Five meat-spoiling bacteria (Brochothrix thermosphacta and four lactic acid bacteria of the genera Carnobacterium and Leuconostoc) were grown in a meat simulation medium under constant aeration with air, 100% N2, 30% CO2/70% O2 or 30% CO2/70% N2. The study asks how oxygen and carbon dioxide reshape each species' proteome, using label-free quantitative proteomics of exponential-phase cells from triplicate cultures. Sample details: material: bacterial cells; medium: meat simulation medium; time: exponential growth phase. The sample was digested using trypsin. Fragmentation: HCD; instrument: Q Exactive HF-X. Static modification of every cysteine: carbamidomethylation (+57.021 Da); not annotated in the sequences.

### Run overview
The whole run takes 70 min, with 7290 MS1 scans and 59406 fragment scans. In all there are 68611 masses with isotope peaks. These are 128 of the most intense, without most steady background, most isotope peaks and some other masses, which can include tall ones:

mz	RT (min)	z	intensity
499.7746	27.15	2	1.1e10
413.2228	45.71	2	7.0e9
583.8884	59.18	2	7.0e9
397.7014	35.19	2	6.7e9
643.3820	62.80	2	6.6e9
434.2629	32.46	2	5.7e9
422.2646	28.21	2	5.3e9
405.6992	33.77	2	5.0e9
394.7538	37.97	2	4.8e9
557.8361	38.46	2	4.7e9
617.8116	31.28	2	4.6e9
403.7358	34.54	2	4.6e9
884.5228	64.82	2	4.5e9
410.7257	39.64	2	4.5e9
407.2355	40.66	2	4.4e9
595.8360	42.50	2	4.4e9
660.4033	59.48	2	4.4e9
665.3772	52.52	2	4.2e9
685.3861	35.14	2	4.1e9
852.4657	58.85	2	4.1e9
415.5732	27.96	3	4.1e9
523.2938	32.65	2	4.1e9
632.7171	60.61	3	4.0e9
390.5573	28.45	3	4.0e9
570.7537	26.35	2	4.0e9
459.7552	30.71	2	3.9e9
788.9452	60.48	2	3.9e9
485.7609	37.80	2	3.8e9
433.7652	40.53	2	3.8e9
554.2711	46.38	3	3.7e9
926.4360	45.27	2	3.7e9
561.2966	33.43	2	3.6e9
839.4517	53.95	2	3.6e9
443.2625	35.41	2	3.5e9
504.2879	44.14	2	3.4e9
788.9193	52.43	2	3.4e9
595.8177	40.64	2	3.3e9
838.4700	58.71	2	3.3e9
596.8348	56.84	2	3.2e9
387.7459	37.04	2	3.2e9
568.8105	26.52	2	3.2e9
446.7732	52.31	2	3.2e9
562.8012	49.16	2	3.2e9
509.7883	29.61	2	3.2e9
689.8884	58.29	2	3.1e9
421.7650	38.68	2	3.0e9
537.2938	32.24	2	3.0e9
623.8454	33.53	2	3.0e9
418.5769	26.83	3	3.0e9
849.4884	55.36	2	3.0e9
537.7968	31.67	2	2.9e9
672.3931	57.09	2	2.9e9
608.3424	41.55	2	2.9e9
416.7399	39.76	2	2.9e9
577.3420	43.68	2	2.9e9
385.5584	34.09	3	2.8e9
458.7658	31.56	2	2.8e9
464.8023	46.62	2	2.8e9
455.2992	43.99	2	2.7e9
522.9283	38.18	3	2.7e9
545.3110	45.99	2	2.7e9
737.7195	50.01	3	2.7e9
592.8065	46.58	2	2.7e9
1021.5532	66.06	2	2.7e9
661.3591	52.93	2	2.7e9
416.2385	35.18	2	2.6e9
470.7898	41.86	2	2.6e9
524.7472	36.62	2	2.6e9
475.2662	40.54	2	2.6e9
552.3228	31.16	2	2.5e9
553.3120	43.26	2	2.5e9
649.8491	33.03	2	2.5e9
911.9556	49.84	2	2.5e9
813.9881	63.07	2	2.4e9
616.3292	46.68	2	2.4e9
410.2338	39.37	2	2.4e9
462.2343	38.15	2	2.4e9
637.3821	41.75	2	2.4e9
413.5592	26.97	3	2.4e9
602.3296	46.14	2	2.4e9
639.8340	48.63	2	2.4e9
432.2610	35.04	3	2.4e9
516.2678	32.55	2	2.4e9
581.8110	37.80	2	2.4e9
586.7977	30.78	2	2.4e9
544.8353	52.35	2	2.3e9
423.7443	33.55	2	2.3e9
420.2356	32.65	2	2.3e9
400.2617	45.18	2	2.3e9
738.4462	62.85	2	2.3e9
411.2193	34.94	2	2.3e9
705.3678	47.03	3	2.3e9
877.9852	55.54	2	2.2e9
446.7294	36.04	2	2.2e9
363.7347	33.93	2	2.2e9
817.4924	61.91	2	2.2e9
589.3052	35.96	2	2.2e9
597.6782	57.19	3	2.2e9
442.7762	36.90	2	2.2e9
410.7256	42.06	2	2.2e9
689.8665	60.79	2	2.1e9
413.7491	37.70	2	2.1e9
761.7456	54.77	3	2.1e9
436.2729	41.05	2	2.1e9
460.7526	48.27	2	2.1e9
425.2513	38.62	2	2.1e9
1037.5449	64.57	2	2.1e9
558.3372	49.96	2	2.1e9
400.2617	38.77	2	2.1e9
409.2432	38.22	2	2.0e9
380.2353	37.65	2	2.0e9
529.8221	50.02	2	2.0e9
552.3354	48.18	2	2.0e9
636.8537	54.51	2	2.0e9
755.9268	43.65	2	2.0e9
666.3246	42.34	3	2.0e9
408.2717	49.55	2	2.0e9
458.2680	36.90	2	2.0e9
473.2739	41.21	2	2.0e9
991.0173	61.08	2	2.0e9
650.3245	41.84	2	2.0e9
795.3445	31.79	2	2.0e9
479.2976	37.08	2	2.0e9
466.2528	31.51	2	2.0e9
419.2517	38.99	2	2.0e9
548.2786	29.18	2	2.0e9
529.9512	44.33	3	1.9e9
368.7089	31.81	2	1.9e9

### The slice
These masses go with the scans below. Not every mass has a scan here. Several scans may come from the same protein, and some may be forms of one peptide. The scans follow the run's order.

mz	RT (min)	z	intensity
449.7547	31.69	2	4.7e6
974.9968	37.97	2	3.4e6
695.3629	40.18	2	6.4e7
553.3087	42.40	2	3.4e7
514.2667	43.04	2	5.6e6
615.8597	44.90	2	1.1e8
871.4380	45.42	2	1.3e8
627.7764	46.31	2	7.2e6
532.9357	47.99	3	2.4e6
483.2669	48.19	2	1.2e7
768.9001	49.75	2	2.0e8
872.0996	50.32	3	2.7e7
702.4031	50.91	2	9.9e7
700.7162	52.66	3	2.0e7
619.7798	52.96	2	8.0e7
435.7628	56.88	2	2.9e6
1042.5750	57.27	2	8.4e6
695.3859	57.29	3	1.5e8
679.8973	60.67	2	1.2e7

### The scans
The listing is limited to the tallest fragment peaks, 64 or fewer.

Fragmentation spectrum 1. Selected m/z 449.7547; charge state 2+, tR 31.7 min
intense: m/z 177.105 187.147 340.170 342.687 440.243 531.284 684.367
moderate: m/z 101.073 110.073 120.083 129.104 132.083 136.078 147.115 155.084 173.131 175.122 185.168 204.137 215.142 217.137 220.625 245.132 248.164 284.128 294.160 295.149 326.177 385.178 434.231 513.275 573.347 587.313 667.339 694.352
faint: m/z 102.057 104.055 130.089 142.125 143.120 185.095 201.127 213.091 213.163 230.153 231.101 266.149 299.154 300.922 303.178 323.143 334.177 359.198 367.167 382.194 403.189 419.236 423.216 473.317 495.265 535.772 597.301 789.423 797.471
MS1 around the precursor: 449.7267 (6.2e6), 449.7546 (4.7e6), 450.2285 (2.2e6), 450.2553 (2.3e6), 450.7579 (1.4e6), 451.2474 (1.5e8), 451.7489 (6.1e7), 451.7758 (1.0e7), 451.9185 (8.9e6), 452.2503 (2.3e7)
Marked peaks:
  101.073 imm(Q)
  110.073 imm(H)
  120.083 imm(F)
  175.122 y1
  187.147 a2
  215.142 b2
  217.137 internal PF-CO
  245.132 internal PF
  294.160 y4(2+)
  303.178 y2
  334.177 y5-NH3(2+)
  342.687 y5(2+)
  382.194 internal PFH
  423.216 y3-NH3
  440.243 y3
  587.313 y4
  667.339 y5-NH3
  684.367 y5
Leading candidate: TIPFHQR [0.98]
From: Biotin carboxylase (accC, A0A1D2KVA8)

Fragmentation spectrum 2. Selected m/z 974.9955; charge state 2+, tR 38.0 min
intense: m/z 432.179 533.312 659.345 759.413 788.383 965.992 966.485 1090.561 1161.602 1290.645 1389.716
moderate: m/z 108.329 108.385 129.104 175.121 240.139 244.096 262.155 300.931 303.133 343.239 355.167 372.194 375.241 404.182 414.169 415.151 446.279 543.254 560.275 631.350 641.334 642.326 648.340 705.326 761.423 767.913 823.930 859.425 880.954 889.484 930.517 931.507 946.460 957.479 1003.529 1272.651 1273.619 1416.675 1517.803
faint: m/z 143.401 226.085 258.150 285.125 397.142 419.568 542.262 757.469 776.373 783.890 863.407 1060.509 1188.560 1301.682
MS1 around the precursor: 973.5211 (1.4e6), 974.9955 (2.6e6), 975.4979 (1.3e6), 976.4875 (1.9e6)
Marked peaks:
  175.121 y1
  226.085 internal NE-H2O
  240.139 internal EK-H2O
  244.096 internal NE
  258.150 internal EK
  262.155 y2
  285.125 b3-H2O
  303.133 b3
  372.194 internal NEK
  375.241 y3
  404.182 a4
  414.169 b4-H2O
  415.151 b4-NH3
  432.179 b4
  446.279 y4
  533.312 y5
  542.262 b5-H2O
  543.254 b5-NH3
  560.275 b5
  631.350 a6
  641.334 b6-H2O
  642.326 b12-H2O(2+)
  648.340 y6
  659.345 b6
  759.413 y14(2+)
  761.423 y7
  788.383 b7
  823.930 y15(2+)
  859.425 b8
  880.954 y16(2+)
  889.484 y8
  946.460 b9
  965.992 prec-H2O(2+)
  966.485 prec-NH3(2+)
  1003.529 y9
  1060.509 b10
  1090.561 y10
  1161.602 y11
  1188.560 b11
  1273.619 y12-NH3
  1290.645 y12
  1389.716 y13
  1416.675 b13
  1517.803 y14
Leading candidate: STNEKVEASNQLDSALSR [0.99]
From: LemA family protein (lemA, A0A1D2KQS5)

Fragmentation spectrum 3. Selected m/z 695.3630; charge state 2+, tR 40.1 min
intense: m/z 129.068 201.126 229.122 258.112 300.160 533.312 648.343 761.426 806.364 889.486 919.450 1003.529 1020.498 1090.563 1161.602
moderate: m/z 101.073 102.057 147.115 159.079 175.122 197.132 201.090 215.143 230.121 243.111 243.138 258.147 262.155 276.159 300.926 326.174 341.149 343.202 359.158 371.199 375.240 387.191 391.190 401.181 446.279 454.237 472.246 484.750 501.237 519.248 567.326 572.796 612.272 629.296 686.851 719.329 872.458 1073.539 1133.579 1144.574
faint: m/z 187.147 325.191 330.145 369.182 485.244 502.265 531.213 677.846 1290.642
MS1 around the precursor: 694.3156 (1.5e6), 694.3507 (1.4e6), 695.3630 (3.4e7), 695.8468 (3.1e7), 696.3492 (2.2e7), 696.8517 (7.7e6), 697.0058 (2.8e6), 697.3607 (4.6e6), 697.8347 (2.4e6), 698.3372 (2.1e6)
Relative to scan 2, this peptide measures about 559.26 Da lighter. Recurring here: that scan's y5, y6, y7, y8, y9, y10, y11 and y12. Shifted by that mass: that scan's b7 to 229.122 (b2 here), b8 to 300.160 (b3 here), b9 to 387.191 (b4 here), b10 to 501.237 (b5 here), b11 to 629.296 (b6 here).
Marked peaks:
  101.073 imm(Q)
  102.057 imm(E)
  159.079 internal AS
  175.122 y1
  201.090 internal EA
  201.126 a2
  229.122 b2
  243.111 internal NQ
  262.155 y2
  300.160 b3
  330.145 internal SNQ
  369.182 b4-H2O
  375.240 y3
  387.191 b4
  401.181 internal ASNQ
  446.279 y4
  501.237 b5
  502.265 y9(2+)
  533.312 y5
  572.796 y11-NH3(2+)
  612.272 b6-NH3
  629.296 b6
  648.343 y6
  686.851 prec-NH3(2+)
  761.426 y7
  872.458 y8-NH3
  889.486 y8
  1003.529 y9
  1073.539 y10-NH3
  1090.563 y10
  1144.574 y11-NH3
  1161.602 y11
  1290.642 y12
Leading candidate: VEASNQLDSALSR [0.99]
From: LemA family protein (lemA, A0A1D2KQS5)
Another precursor seems to contribute: GAEITISAEGADEK, 2+, precursor 695.85. Ions: b2 129.068, y1 147.115, b3 258.112, y2 276.159, b4 371.199, y3 391.190, b5 472.246, y5 519.248, y7 719.329, y8 806.364, y9 919.450, y10 1020.498, y11 1133.579

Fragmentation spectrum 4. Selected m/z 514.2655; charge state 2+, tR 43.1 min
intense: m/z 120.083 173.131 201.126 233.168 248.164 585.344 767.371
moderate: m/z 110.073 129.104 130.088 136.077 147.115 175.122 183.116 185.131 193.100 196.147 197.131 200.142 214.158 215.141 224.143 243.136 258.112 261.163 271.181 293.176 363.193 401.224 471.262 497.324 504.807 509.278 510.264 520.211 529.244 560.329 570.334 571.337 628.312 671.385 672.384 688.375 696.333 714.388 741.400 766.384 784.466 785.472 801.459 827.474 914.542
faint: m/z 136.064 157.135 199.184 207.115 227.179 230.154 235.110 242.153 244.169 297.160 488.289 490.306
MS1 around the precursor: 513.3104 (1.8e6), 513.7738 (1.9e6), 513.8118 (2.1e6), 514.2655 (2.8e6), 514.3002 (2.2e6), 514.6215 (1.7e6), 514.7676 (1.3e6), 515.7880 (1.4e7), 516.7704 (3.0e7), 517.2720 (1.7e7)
Marked peaks:
  120.083 imm(F)
  129.104 y1-H2O
  130.088 y1-NH3
  147.115 y1
  230.154 y2-H2O
  233.168 a2
  248.164 y2
  258.112 internal AAD
  261.163 b2
  363.193 y3
  510.264 y4
  696.333 y6
  767.371 y7
Leading candidate: FIAADFN[Deamidated]TK [0.99]
From: Biotin carboxylase (accC, A0A1D2KVA8)

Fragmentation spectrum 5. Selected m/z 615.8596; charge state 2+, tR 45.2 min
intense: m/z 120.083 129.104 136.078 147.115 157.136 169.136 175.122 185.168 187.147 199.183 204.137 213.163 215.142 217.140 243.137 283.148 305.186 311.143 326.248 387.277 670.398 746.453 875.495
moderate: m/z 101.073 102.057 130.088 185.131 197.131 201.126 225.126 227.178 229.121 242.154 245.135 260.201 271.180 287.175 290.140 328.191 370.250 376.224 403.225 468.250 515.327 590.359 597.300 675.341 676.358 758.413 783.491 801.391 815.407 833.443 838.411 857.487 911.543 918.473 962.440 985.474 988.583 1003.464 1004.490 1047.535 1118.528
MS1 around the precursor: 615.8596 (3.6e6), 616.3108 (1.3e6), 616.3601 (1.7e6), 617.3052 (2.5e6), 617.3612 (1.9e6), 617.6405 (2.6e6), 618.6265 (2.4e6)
Marked peaks:
  101.073 imm(Q)
  102.057 a1
  129.104 y1-H2O
  130.088 y1-NH3
  147.115 y1
  215.142 a2
  225.126 b2-H2O
  243.137 b2
  376.224 y3
  590.359 y5
  746.453 y7
  857.487 y8-H2O
  875.495 y8
  988.583 y9
Leading candidate: ELIEGVTITQK [0.99]
From: Biotin carboxylase (accC, A0A1D2KVA8)

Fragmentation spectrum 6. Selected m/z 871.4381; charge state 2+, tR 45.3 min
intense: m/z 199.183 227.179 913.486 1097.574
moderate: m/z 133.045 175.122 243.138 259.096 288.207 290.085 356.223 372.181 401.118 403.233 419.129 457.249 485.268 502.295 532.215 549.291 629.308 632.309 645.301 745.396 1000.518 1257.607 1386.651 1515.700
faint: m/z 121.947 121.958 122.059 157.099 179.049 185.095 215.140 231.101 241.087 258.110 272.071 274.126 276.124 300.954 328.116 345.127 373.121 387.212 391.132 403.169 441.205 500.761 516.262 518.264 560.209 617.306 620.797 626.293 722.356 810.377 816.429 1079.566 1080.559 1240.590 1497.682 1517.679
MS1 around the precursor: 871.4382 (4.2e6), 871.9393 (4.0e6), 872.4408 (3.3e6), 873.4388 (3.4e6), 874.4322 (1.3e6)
Marked peaks:
  133.045 imm(C(cam))
  157.099 internal PS-CO
  175.122 y1
  185.095 internal PS
  199.183 a2
  215.140 internal IE-CO
  227.179 b2
  231.101 internal EE-CO
  241.087 internal EE-H2O
  243.138 internal IE
  259.096 internal EE
  288.207 y2
  290.085 internal EC
  345.127 internal CPS
  356.223 b3
  372.181 internal IEE
  401.118 internal EEC-H2O
  403.233 y3
  419.129 internal EEC
  457.249 y8(2+)
  485.268 b4
  500.761 y9(2+)
  518.264 y4
  532.215 internal IEEC
  549.291 y10(2+)
  617.306 a5
  620.797 y11-NH3(2+)
  629.308 y11(2+)
  632.309 y5
  645.301 b5
  745.396 y6
  816.429 y7
  913.486 y8
  1000.518 y9
  1079.566 y10-H2O
  1080.559 y10-H2O isotope
  1097.574 y10
  1240.590 y11-NH3
  1257.607 y11
  1386.651 y12
  1497.682 y13-H2O
  1515.700 y13
Leading candidate: LIEECPSPALNDDLR [0.99]
From: Biotin carboxylase (accC, A0A1D2KVA8)

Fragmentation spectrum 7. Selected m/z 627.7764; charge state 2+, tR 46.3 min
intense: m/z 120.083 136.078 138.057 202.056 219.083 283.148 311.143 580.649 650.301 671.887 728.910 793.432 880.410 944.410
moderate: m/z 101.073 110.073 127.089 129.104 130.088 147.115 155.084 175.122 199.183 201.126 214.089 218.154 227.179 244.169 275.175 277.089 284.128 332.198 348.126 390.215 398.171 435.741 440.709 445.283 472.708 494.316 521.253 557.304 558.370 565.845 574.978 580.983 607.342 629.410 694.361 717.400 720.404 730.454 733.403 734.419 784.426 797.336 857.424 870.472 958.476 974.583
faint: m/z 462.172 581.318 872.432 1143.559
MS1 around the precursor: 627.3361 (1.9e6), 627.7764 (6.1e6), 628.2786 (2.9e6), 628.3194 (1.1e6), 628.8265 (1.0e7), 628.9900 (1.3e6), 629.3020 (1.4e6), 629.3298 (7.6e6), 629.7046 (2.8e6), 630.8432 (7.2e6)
Marked peaks:
  120.083 imm(F)
  136.078 imm(Y)
  175.122 y1
  283.148 a2
  311.143 b2
  390.215 y3
  440.709 y7-CH4SO(2+)
  472.708 y7(2+)
  521.253 y4
  650.301 y5
  797.336 y6
  880.410 y7-CH4SO
  944.410 y7
Leading candidate: FYFM[Oxidation]EMNTR [0.99]
From: Biotin carboxylase (accC, A0A1D2KVA8)

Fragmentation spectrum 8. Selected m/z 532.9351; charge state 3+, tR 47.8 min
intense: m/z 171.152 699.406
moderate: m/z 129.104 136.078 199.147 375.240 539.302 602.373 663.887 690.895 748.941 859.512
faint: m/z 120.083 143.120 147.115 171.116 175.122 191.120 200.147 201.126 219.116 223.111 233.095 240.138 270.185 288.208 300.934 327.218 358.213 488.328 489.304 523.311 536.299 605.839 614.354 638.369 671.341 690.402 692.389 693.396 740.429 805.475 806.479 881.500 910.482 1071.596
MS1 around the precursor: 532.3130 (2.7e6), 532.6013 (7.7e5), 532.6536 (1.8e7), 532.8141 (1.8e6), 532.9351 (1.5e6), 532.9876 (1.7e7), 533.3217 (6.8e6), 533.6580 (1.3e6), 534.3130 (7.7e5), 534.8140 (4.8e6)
Marked peaks: no ion series assigned
Leading candidate: unidentified

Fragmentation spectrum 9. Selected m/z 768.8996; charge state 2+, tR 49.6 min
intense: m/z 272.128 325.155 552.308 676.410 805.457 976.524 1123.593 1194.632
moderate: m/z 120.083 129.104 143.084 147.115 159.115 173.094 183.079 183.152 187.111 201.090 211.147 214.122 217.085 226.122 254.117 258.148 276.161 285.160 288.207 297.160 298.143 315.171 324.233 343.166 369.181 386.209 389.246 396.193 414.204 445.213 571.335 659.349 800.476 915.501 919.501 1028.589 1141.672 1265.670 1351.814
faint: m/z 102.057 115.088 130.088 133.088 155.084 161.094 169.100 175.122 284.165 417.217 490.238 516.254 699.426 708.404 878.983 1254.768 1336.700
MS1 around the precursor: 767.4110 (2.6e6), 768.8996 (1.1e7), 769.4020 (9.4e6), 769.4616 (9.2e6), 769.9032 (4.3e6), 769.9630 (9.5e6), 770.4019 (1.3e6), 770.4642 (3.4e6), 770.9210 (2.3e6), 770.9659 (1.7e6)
Marked peaks:
  102.057 a1
  115.088 internal AA-CO
  120.083 imm(F)
  129.104 y1-H2O
  130.088 y1-NH3
  143.084 internal AA
  147.115 y1
  155.084 internal PG
  173.094 a2
  183.079 b2-H2O
  201.090 b2
  214.122 internal AAA
  254.117 b3-H2O
  258.148 y2-H2O
  272.128 b3
  276.161 y2
  285.160 internal AAAA
  315.171 a4
  325.155 b4-H2O
  343.166 b4
  386.209 a5
  389.246 y3
  396.193 b5-H2O
  414.204 b5
  417.217 internal PGVY
  552.308 y4
  659.349 internal PGVYLE
  708.404 y6
  805.457 y7
  919.501 y8
  976.524 y9
  1123.593 y10
  1194.632 y11
  1265.670 y12
  1336.700 y13
Leading candidate: EAAAAFGNPGVYLEK [0.99]
From: Biotin carboxylase (accC, A0A1D2KVA8)

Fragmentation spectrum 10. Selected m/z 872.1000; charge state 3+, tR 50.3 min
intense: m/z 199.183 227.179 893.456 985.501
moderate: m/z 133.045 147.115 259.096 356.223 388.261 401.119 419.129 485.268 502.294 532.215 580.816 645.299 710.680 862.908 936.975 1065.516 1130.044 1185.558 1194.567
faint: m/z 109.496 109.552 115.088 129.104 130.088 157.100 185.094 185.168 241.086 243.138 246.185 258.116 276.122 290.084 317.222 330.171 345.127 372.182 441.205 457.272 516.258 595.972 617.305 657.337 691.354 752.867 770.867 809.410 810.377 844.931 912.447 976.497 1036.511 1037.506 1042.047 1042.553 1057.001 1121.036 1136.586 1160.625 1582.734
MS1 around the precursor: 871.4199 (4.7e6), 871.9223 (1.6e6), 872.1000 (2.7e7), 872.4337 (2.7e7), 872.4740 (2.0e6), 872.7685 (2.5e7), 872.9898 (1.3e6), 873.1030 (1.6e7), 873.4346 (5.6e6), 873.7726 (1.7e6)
Compared with scan 6, this peptide measures about 872.42 Da heavier. Recurring here: scan 6's b2, b3, b4 and b5. Moved by the same mass, divided by the ion's charge: that scan's y2 to 1160.625 (y11 here), y8(2+) to 893.456 (y17(2+) here), y9(2+) to 936.975 (y18(2+) here), y10(2+) to 985.501 (y19(2+) here), y11(2+) to 1065.516 (y20(2+) here).
Marked peaks:
  129.104 y1-H2O
  130.088 y1-NH3
  133.045 imm(C(cam))
  147.115 y1
  157.100 internal PS-CO
  185.094 internal PS
  199.183 a2
  227.179 b2
  241.086 internal EE-H2O
  243.138 internal IE
  246.185 y2
  259.096 internal EE
  290.084 internal EC
  317.222 y3
  345.127 internal CPS
  356.223 b3
  372.182 internal IEE
  388.261 y4
  401.119 internal EEC-H2O
  419.129 internal EEC
  457.272 a4
  485.268 b4
  532.215 internal IEEC
  580.816 y11(2+)
  617.305 a5
  645.299 b5
  691.354 y7
  752.867 y14(2+)
  809.410 y15(2+)
  844.931 y16(2+)
  893.456 y17(2+)
  936.975 y18(2+)
  976.497 y19-H2O(2+)
  985.501 y19(2+)
  1057.001 y20-NH3(2+)
  1065.516 y20(2+)
  1121.036 y21-H2O(2+)
  1130.044 y21(2+)
  1160.625 y11
  1185.558 y22-H2O(2+)
  1194.567 y22(2+)
Leading candidate: LIEECPSPALNDDLRAEMGDAAVK [0.99]
From: Biotin carboxylase (accC, A0A1D2KVA8)

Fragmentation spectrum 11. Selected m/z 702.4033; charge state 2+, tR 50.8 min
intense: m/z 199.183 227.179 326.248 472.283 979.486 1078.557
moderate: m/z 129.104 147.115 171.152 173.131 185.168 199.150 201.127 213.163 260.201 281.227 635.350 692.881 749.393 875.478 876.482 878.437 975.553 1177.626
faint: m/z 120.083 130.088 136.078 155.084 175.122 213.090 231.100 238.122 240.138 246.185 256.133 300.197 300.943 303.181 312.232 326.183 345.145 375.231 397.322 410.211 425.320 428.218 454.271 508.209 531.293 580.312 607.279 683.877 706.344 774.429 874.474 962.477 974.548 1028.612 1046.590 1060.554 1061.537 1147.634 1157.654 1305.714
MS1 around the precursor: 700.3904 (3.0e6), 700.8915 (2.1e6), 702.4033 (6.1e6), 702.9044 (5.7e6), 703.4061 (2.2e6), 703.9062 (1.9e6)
Marked peaks:
  129.104 y1-H2O
  130.088 y1-NH3
  136.078 imm(Y)
  147.115 y1
  173.131 internal VT-CO
  185.168 internal LV-CO
  199.183 a2
  201.127 internal VT
  213.090 internal PD
  213.163 internal LV
  227.179 b2
  231.100 internal TE
  260.201 y2
  300.197 internal VVT
  312.232 internal LVV
  326.248 b3
  345.145 internal TEN
  375.231 y3
  397.322 a4
  425.320 b4
  454.271 y4-H2O
  472.283 y4
  508.209 internal TENY
  580.312 y10-H2O(2+)
  635.350 y5
  749.393 y6
  878.437 y7
  979.486 y8
  1060.554 y9-H2O
  1061.537 y9-NH3
  1078.557 y9
  1177.626 y10
Leading candidate: LLVVTENYPDLK [0.99]
From: LemA family protein (lemA, A0A1D2KQS5)

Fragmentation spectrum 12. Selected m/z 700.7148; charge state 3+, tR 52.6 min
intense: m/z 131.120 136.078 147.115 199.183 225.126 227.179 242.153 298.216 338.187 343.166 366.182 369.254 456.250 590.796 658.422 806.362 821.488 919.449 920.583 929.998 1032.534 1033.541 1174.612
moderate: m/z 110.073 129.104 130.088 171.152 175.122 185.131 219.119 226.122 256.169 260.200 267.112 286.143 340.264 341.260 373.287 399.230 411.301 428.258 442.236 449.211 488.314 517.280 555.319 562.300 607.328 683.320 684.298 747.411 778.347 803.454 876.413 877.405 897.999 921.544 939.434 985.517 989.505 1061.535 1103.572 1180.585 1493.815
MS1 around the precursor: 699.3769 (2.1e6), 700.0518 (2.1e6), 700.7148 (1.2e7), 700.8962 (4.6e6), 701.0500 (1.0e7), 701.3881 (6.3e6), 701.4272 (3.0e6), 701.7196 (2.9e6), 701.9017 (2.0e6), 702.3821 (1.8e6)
Marked peaks:
  110.073 imm(H)
  129.104 y1-H2O
  130.088 y1-NH3
  136.078 imm(Y)
  147.115 y1
  225.126 b2-NH3
  242.153 b2
  260.200 y2
  286.143 internal GID
  366.182 internal VEH
  373.287 y3
  399.230 internal GIDL
  449.211 internal YGID
  488.314 y4
  517.280 b9(2+)
  590.796 b10(2+)
  607.328 b5
  658.422 y6
  747.411 y13(2+)
  803.454 b7
  821.488 y7
  897.999 y16-CH4SO(2+)
  929.998 y16(2+)
  985.517 y17-NH3(2+)
  1033.541 b9
  1180.585 b10
  1493.815 y13
Leading candidate: IQVEHPVTEM[Oxidation]VYGIDLIK [0.99]
From: Biotin carboxylase (accC, A0A1D2KVA8)
Another precursor seems to contribute: LLAAIIEQTADDK, 2+, precursor 700.90. Ions: b2 227.179, b3 298.216, b4 369.254, y7 806.362, y8 919.449, y9 1032.534, y10 1103.572, y11 1174.612

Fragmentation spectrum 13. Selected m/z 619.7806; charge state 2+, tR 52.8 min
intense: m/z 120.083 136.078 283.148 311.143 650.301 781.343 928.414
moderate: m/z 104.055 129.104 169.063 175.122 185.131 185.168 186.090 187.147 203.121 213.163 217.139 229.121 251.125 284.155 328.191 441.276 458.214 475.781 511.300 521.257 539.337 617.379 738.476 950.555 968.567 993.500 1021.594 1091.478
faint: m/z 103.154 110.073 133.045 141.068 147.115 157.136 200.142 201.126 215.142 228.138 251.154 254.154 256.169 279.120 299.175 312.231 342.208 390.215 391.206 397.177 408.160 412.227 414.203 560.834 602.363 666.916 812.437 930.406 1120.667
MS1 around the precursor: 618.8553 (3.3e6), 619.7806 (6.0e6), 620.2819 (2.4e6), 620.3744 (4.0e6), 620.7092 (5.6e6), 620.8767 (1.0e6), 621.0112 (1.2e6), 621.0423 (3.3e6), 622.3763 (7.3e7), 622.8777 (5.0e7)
Compared with scan 7, this peptide measures about 15.99 Da lighter. The peaks in common include that scan's b2, y1, y3, y4 and y5. Moved by the same mass: that scan's y6 to 781.343, y7 to 928.414.
Marked peaks:
  104.055 imm(M)
  120.083 imm(F)
  136.078 imm(Y)
  175.122 y1
  251.125 internal FM-CO
  279.120 internal FM
  283.148 a2
  311.143 b2
  390.215 y3
  458.214 b3
  521.257 y4
  650.301 y5
  781.343 y6
  928.414 y7
  1091.478 y8
Leading candidate: FYFMEMNTR [0.99]
From: Biotin carboxylase (accC, A0A1D2KVA8)

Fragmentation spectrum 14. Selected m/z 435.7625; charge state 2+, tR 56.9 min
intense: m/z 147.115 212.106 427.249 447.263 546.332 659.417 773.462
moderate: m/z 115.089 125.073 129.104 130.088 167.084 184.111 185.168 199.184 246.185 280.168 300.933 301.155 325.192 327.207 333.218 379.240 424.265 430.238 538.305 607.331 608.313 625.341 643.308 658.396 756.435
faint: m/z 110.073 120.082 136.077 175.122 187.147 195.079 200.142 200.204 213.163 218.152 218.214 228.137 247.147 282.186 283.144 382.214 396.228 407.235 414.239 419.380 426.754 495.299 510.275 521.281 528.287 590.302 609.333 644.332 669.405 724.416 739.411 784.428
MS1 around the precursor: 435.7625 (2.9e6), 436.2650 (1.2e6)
Marked peaks:
  129.104 y1-H2O
  130.088 y1-NH3
  147.115 y1
  184.111 a2
  185.168 internal LV-CO
  195.079 b2-NH3
  200.142 internal NL-CO
  212.106 b2
  213.163 internal LV
  228.137 internal NL
  246.185 y2
  283.144 internal VNS-H2O
  301.155 internal VNS
  325.192 b3
  327.207 internal NLV
  333.218 y3
  407.235 b4-NH3
  414.239 internal LVNS
  424.265 b4
  426.754 prec-H2O(2+)
  427.249 prec-NH3(2+)
  430.238 y4-NH3
  447.263 y4
  521.281 b5-NH3
  538.305 b5
  546.332 y5
  607.331 b6-H2O
  608.313 b6-NH3
  625.341 b6
  659.417 y6
  724.416 b7
  756.435 y7-NH3
  773.462 y7
Leading candidate: PNLVNSVK [0.99]
From: LemA family protein (lemA, A0A1D2KQS5)

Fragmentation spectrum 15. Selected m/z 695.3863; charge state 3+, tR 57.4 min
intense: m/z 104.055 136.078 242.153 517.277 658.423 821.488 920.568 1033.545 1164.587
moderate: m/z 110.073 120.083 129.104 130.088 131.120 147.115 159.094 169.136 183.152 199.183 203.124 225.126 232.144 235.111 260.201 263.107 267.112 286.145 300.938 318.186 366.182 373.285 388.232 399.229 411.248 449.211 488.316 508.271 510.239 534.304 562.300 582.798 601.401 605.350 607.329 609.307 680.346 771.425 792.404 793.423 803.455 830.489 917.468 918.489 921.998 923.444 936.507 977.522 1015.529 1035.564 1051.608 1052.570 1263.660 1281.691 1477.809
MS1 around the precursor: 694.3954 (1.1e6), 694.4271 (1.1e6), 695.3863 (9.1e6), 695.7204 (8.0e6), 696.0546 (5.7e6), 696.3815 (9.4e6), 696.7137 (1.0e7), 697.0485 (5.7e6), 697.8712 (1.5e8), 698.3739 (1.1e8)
Relative to scan 12, the neutral mass is about 15.99 Da lighter. The peaks in common include scan 12's b9, b9(2+), y1, y2, y3, y4, y6 and y7. Moved by the same mass, divided by the ion's charge: that scan's b10 to 1164.587, b10(2+) to 582.798, y13 to 1477.809, y16(2+) to 921.998.
Marked peaks:
  104.055 imm(M)
  110.073 imm(H)
  129.104 y1-H2O
  130.088 y1-NH3
  136.078 imm(Y)
  147.115 y1
  225.126 b2-NH3
  242.153 b2
  260.201 y2
  267.112 internal EH
  286.145 internal GID
  366.182 internal VEH
  373.285 y3
  399.229 internal GIDL
  411.248 y7(2+)
  449.211 internal YGID
  488.316 y4
  508.271 b9-H2O(2+)
  517.277 b9(2+)
  582.798 b10(2+)
  601.401 y5
  607.329 b5
  658.423 y6
  803.455 b7
  821.488 y7
  921.998 y16(2+)
  977.522 y17-NH3(2+)
  1015.529 b9-H2O
  1033.545 b9
  1051.608 y9
  1164.587 b10
  1263.660 b11
  1281.691 y11
  1477.809 y13
Leading candidate: IQVEHPVTEMVYGIDLIK [0.99]
From: Biotin carboxylase (accC, A0A1D2KVA8)

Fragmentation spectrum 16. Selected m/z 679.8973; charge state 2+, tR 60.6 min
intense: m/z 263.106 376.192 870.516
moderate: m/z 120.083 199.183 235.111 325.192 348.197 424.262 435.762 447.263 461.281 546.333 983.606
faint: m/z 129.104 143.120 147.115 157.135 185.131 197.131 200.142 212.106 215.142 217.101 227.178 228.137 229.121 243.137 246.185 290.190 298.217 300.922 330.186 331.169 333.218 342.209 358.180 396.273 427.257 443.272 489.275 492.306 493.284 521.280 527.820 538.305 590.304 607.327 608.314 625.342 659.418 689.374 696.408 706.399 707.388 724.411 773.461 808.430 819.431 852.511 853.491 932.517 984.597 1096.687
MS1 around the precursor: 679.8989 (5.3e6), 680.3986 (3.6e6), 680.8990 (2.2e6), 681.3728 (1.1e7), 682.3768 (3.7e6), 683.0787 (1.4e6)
Compared with scan 14, this peptide measures about 488.27 Da heavier. Shared peaks include scan 14's y1, y2, y3, y4, y5, y6 and y7.
Marked peaks:
  120.083 imm(F)
  129.104 y1-H2O
  147.115 y1
  199.183 internal LI-CO
  200.142 internal NL-CO
  212.106 internal PN
  227.178 internal LI
  228.137 internal NL
  229.121 internal DL
  235.111 a2
  246.185 y2
  263.106 b2
  325.192 internal IPN
  333.218 y3
  342.209 internal DLI
  348.197 a3
  358.180 b3-H2O
  376.192 b3
  424.262 internal PNLV
  435.762 y8(2+)
  447.263 y4
  461.281 a4
  489.275 b4
  492.306 y9(2+)
  538.305 internal PNLVN
  546.333 y5
  625.342 internal PNLVNS
  659.418 y6
  773.461 y7
  852.511 y8-H2O
  853.491 y8-NH3
  870.516 y8
  983.606 y9
  1096.687 y10
Leading candidate: FDLIPNLVNSVK [0.99]
From: LemA family protein (lemA, A0A1D2KQS5)

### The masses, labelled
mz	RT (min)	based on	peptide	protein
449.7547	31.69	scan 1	TIPFHQR	accC
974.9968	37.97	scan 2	STNEKVEASNQLDSALSR	lemA
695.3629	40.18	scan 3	VEASNQLDSALSR	lemA
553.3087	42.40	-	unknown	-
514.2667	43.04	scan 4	FIAADFN[Deamidated]TK	accC
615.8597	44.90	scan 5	ELIEGVTITQK	accC
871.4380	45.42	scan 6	LIEECPSPALNDDLR	accC
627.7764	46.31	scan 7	FYFM[Oxidation]EMNTR	accC
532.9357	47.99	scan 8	unknown	-
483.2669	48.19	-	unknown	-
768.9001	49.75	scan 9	EAAAAFGNPGVYLEK	accC
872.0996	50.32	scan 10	LIEECPSPALNDDLRAEMGDAAVK	accC
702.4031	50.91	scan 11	LLVVTENYPDLK	lemA
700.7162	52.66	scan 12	IQVEHPVTEM[Oxidation]VYGIDLIK	accC
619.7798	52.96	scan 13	FYFMEMNTR	accC
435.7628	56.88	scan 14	PNLVNSVK	lemA
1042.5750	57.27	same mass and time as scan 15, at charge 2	IQVEHPVTEMVYGIDLIK	accC
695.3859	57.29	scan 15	IQVEHPVTEMVYGIDLIK	accC
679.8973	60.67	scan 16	FDLIPNLVNSVK	lemA

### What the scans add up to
- Scans 1, 4, 5, 6, 7, 9, 10, 12, 13 and 15: 8 peptides of Biotin carboxylase (accC, A0A1D2KVA8). These scans cover residues 176-201, 238-261, 285-311, 419-425 and 432-440 of its 452 residues.
- Scans 2, 3, 11, 14 and 16: 5 peptides of LemA family protein (lemA, A0A1D2KQS5). These scans cover residues 51-62 and 87-116 of its 188 residues.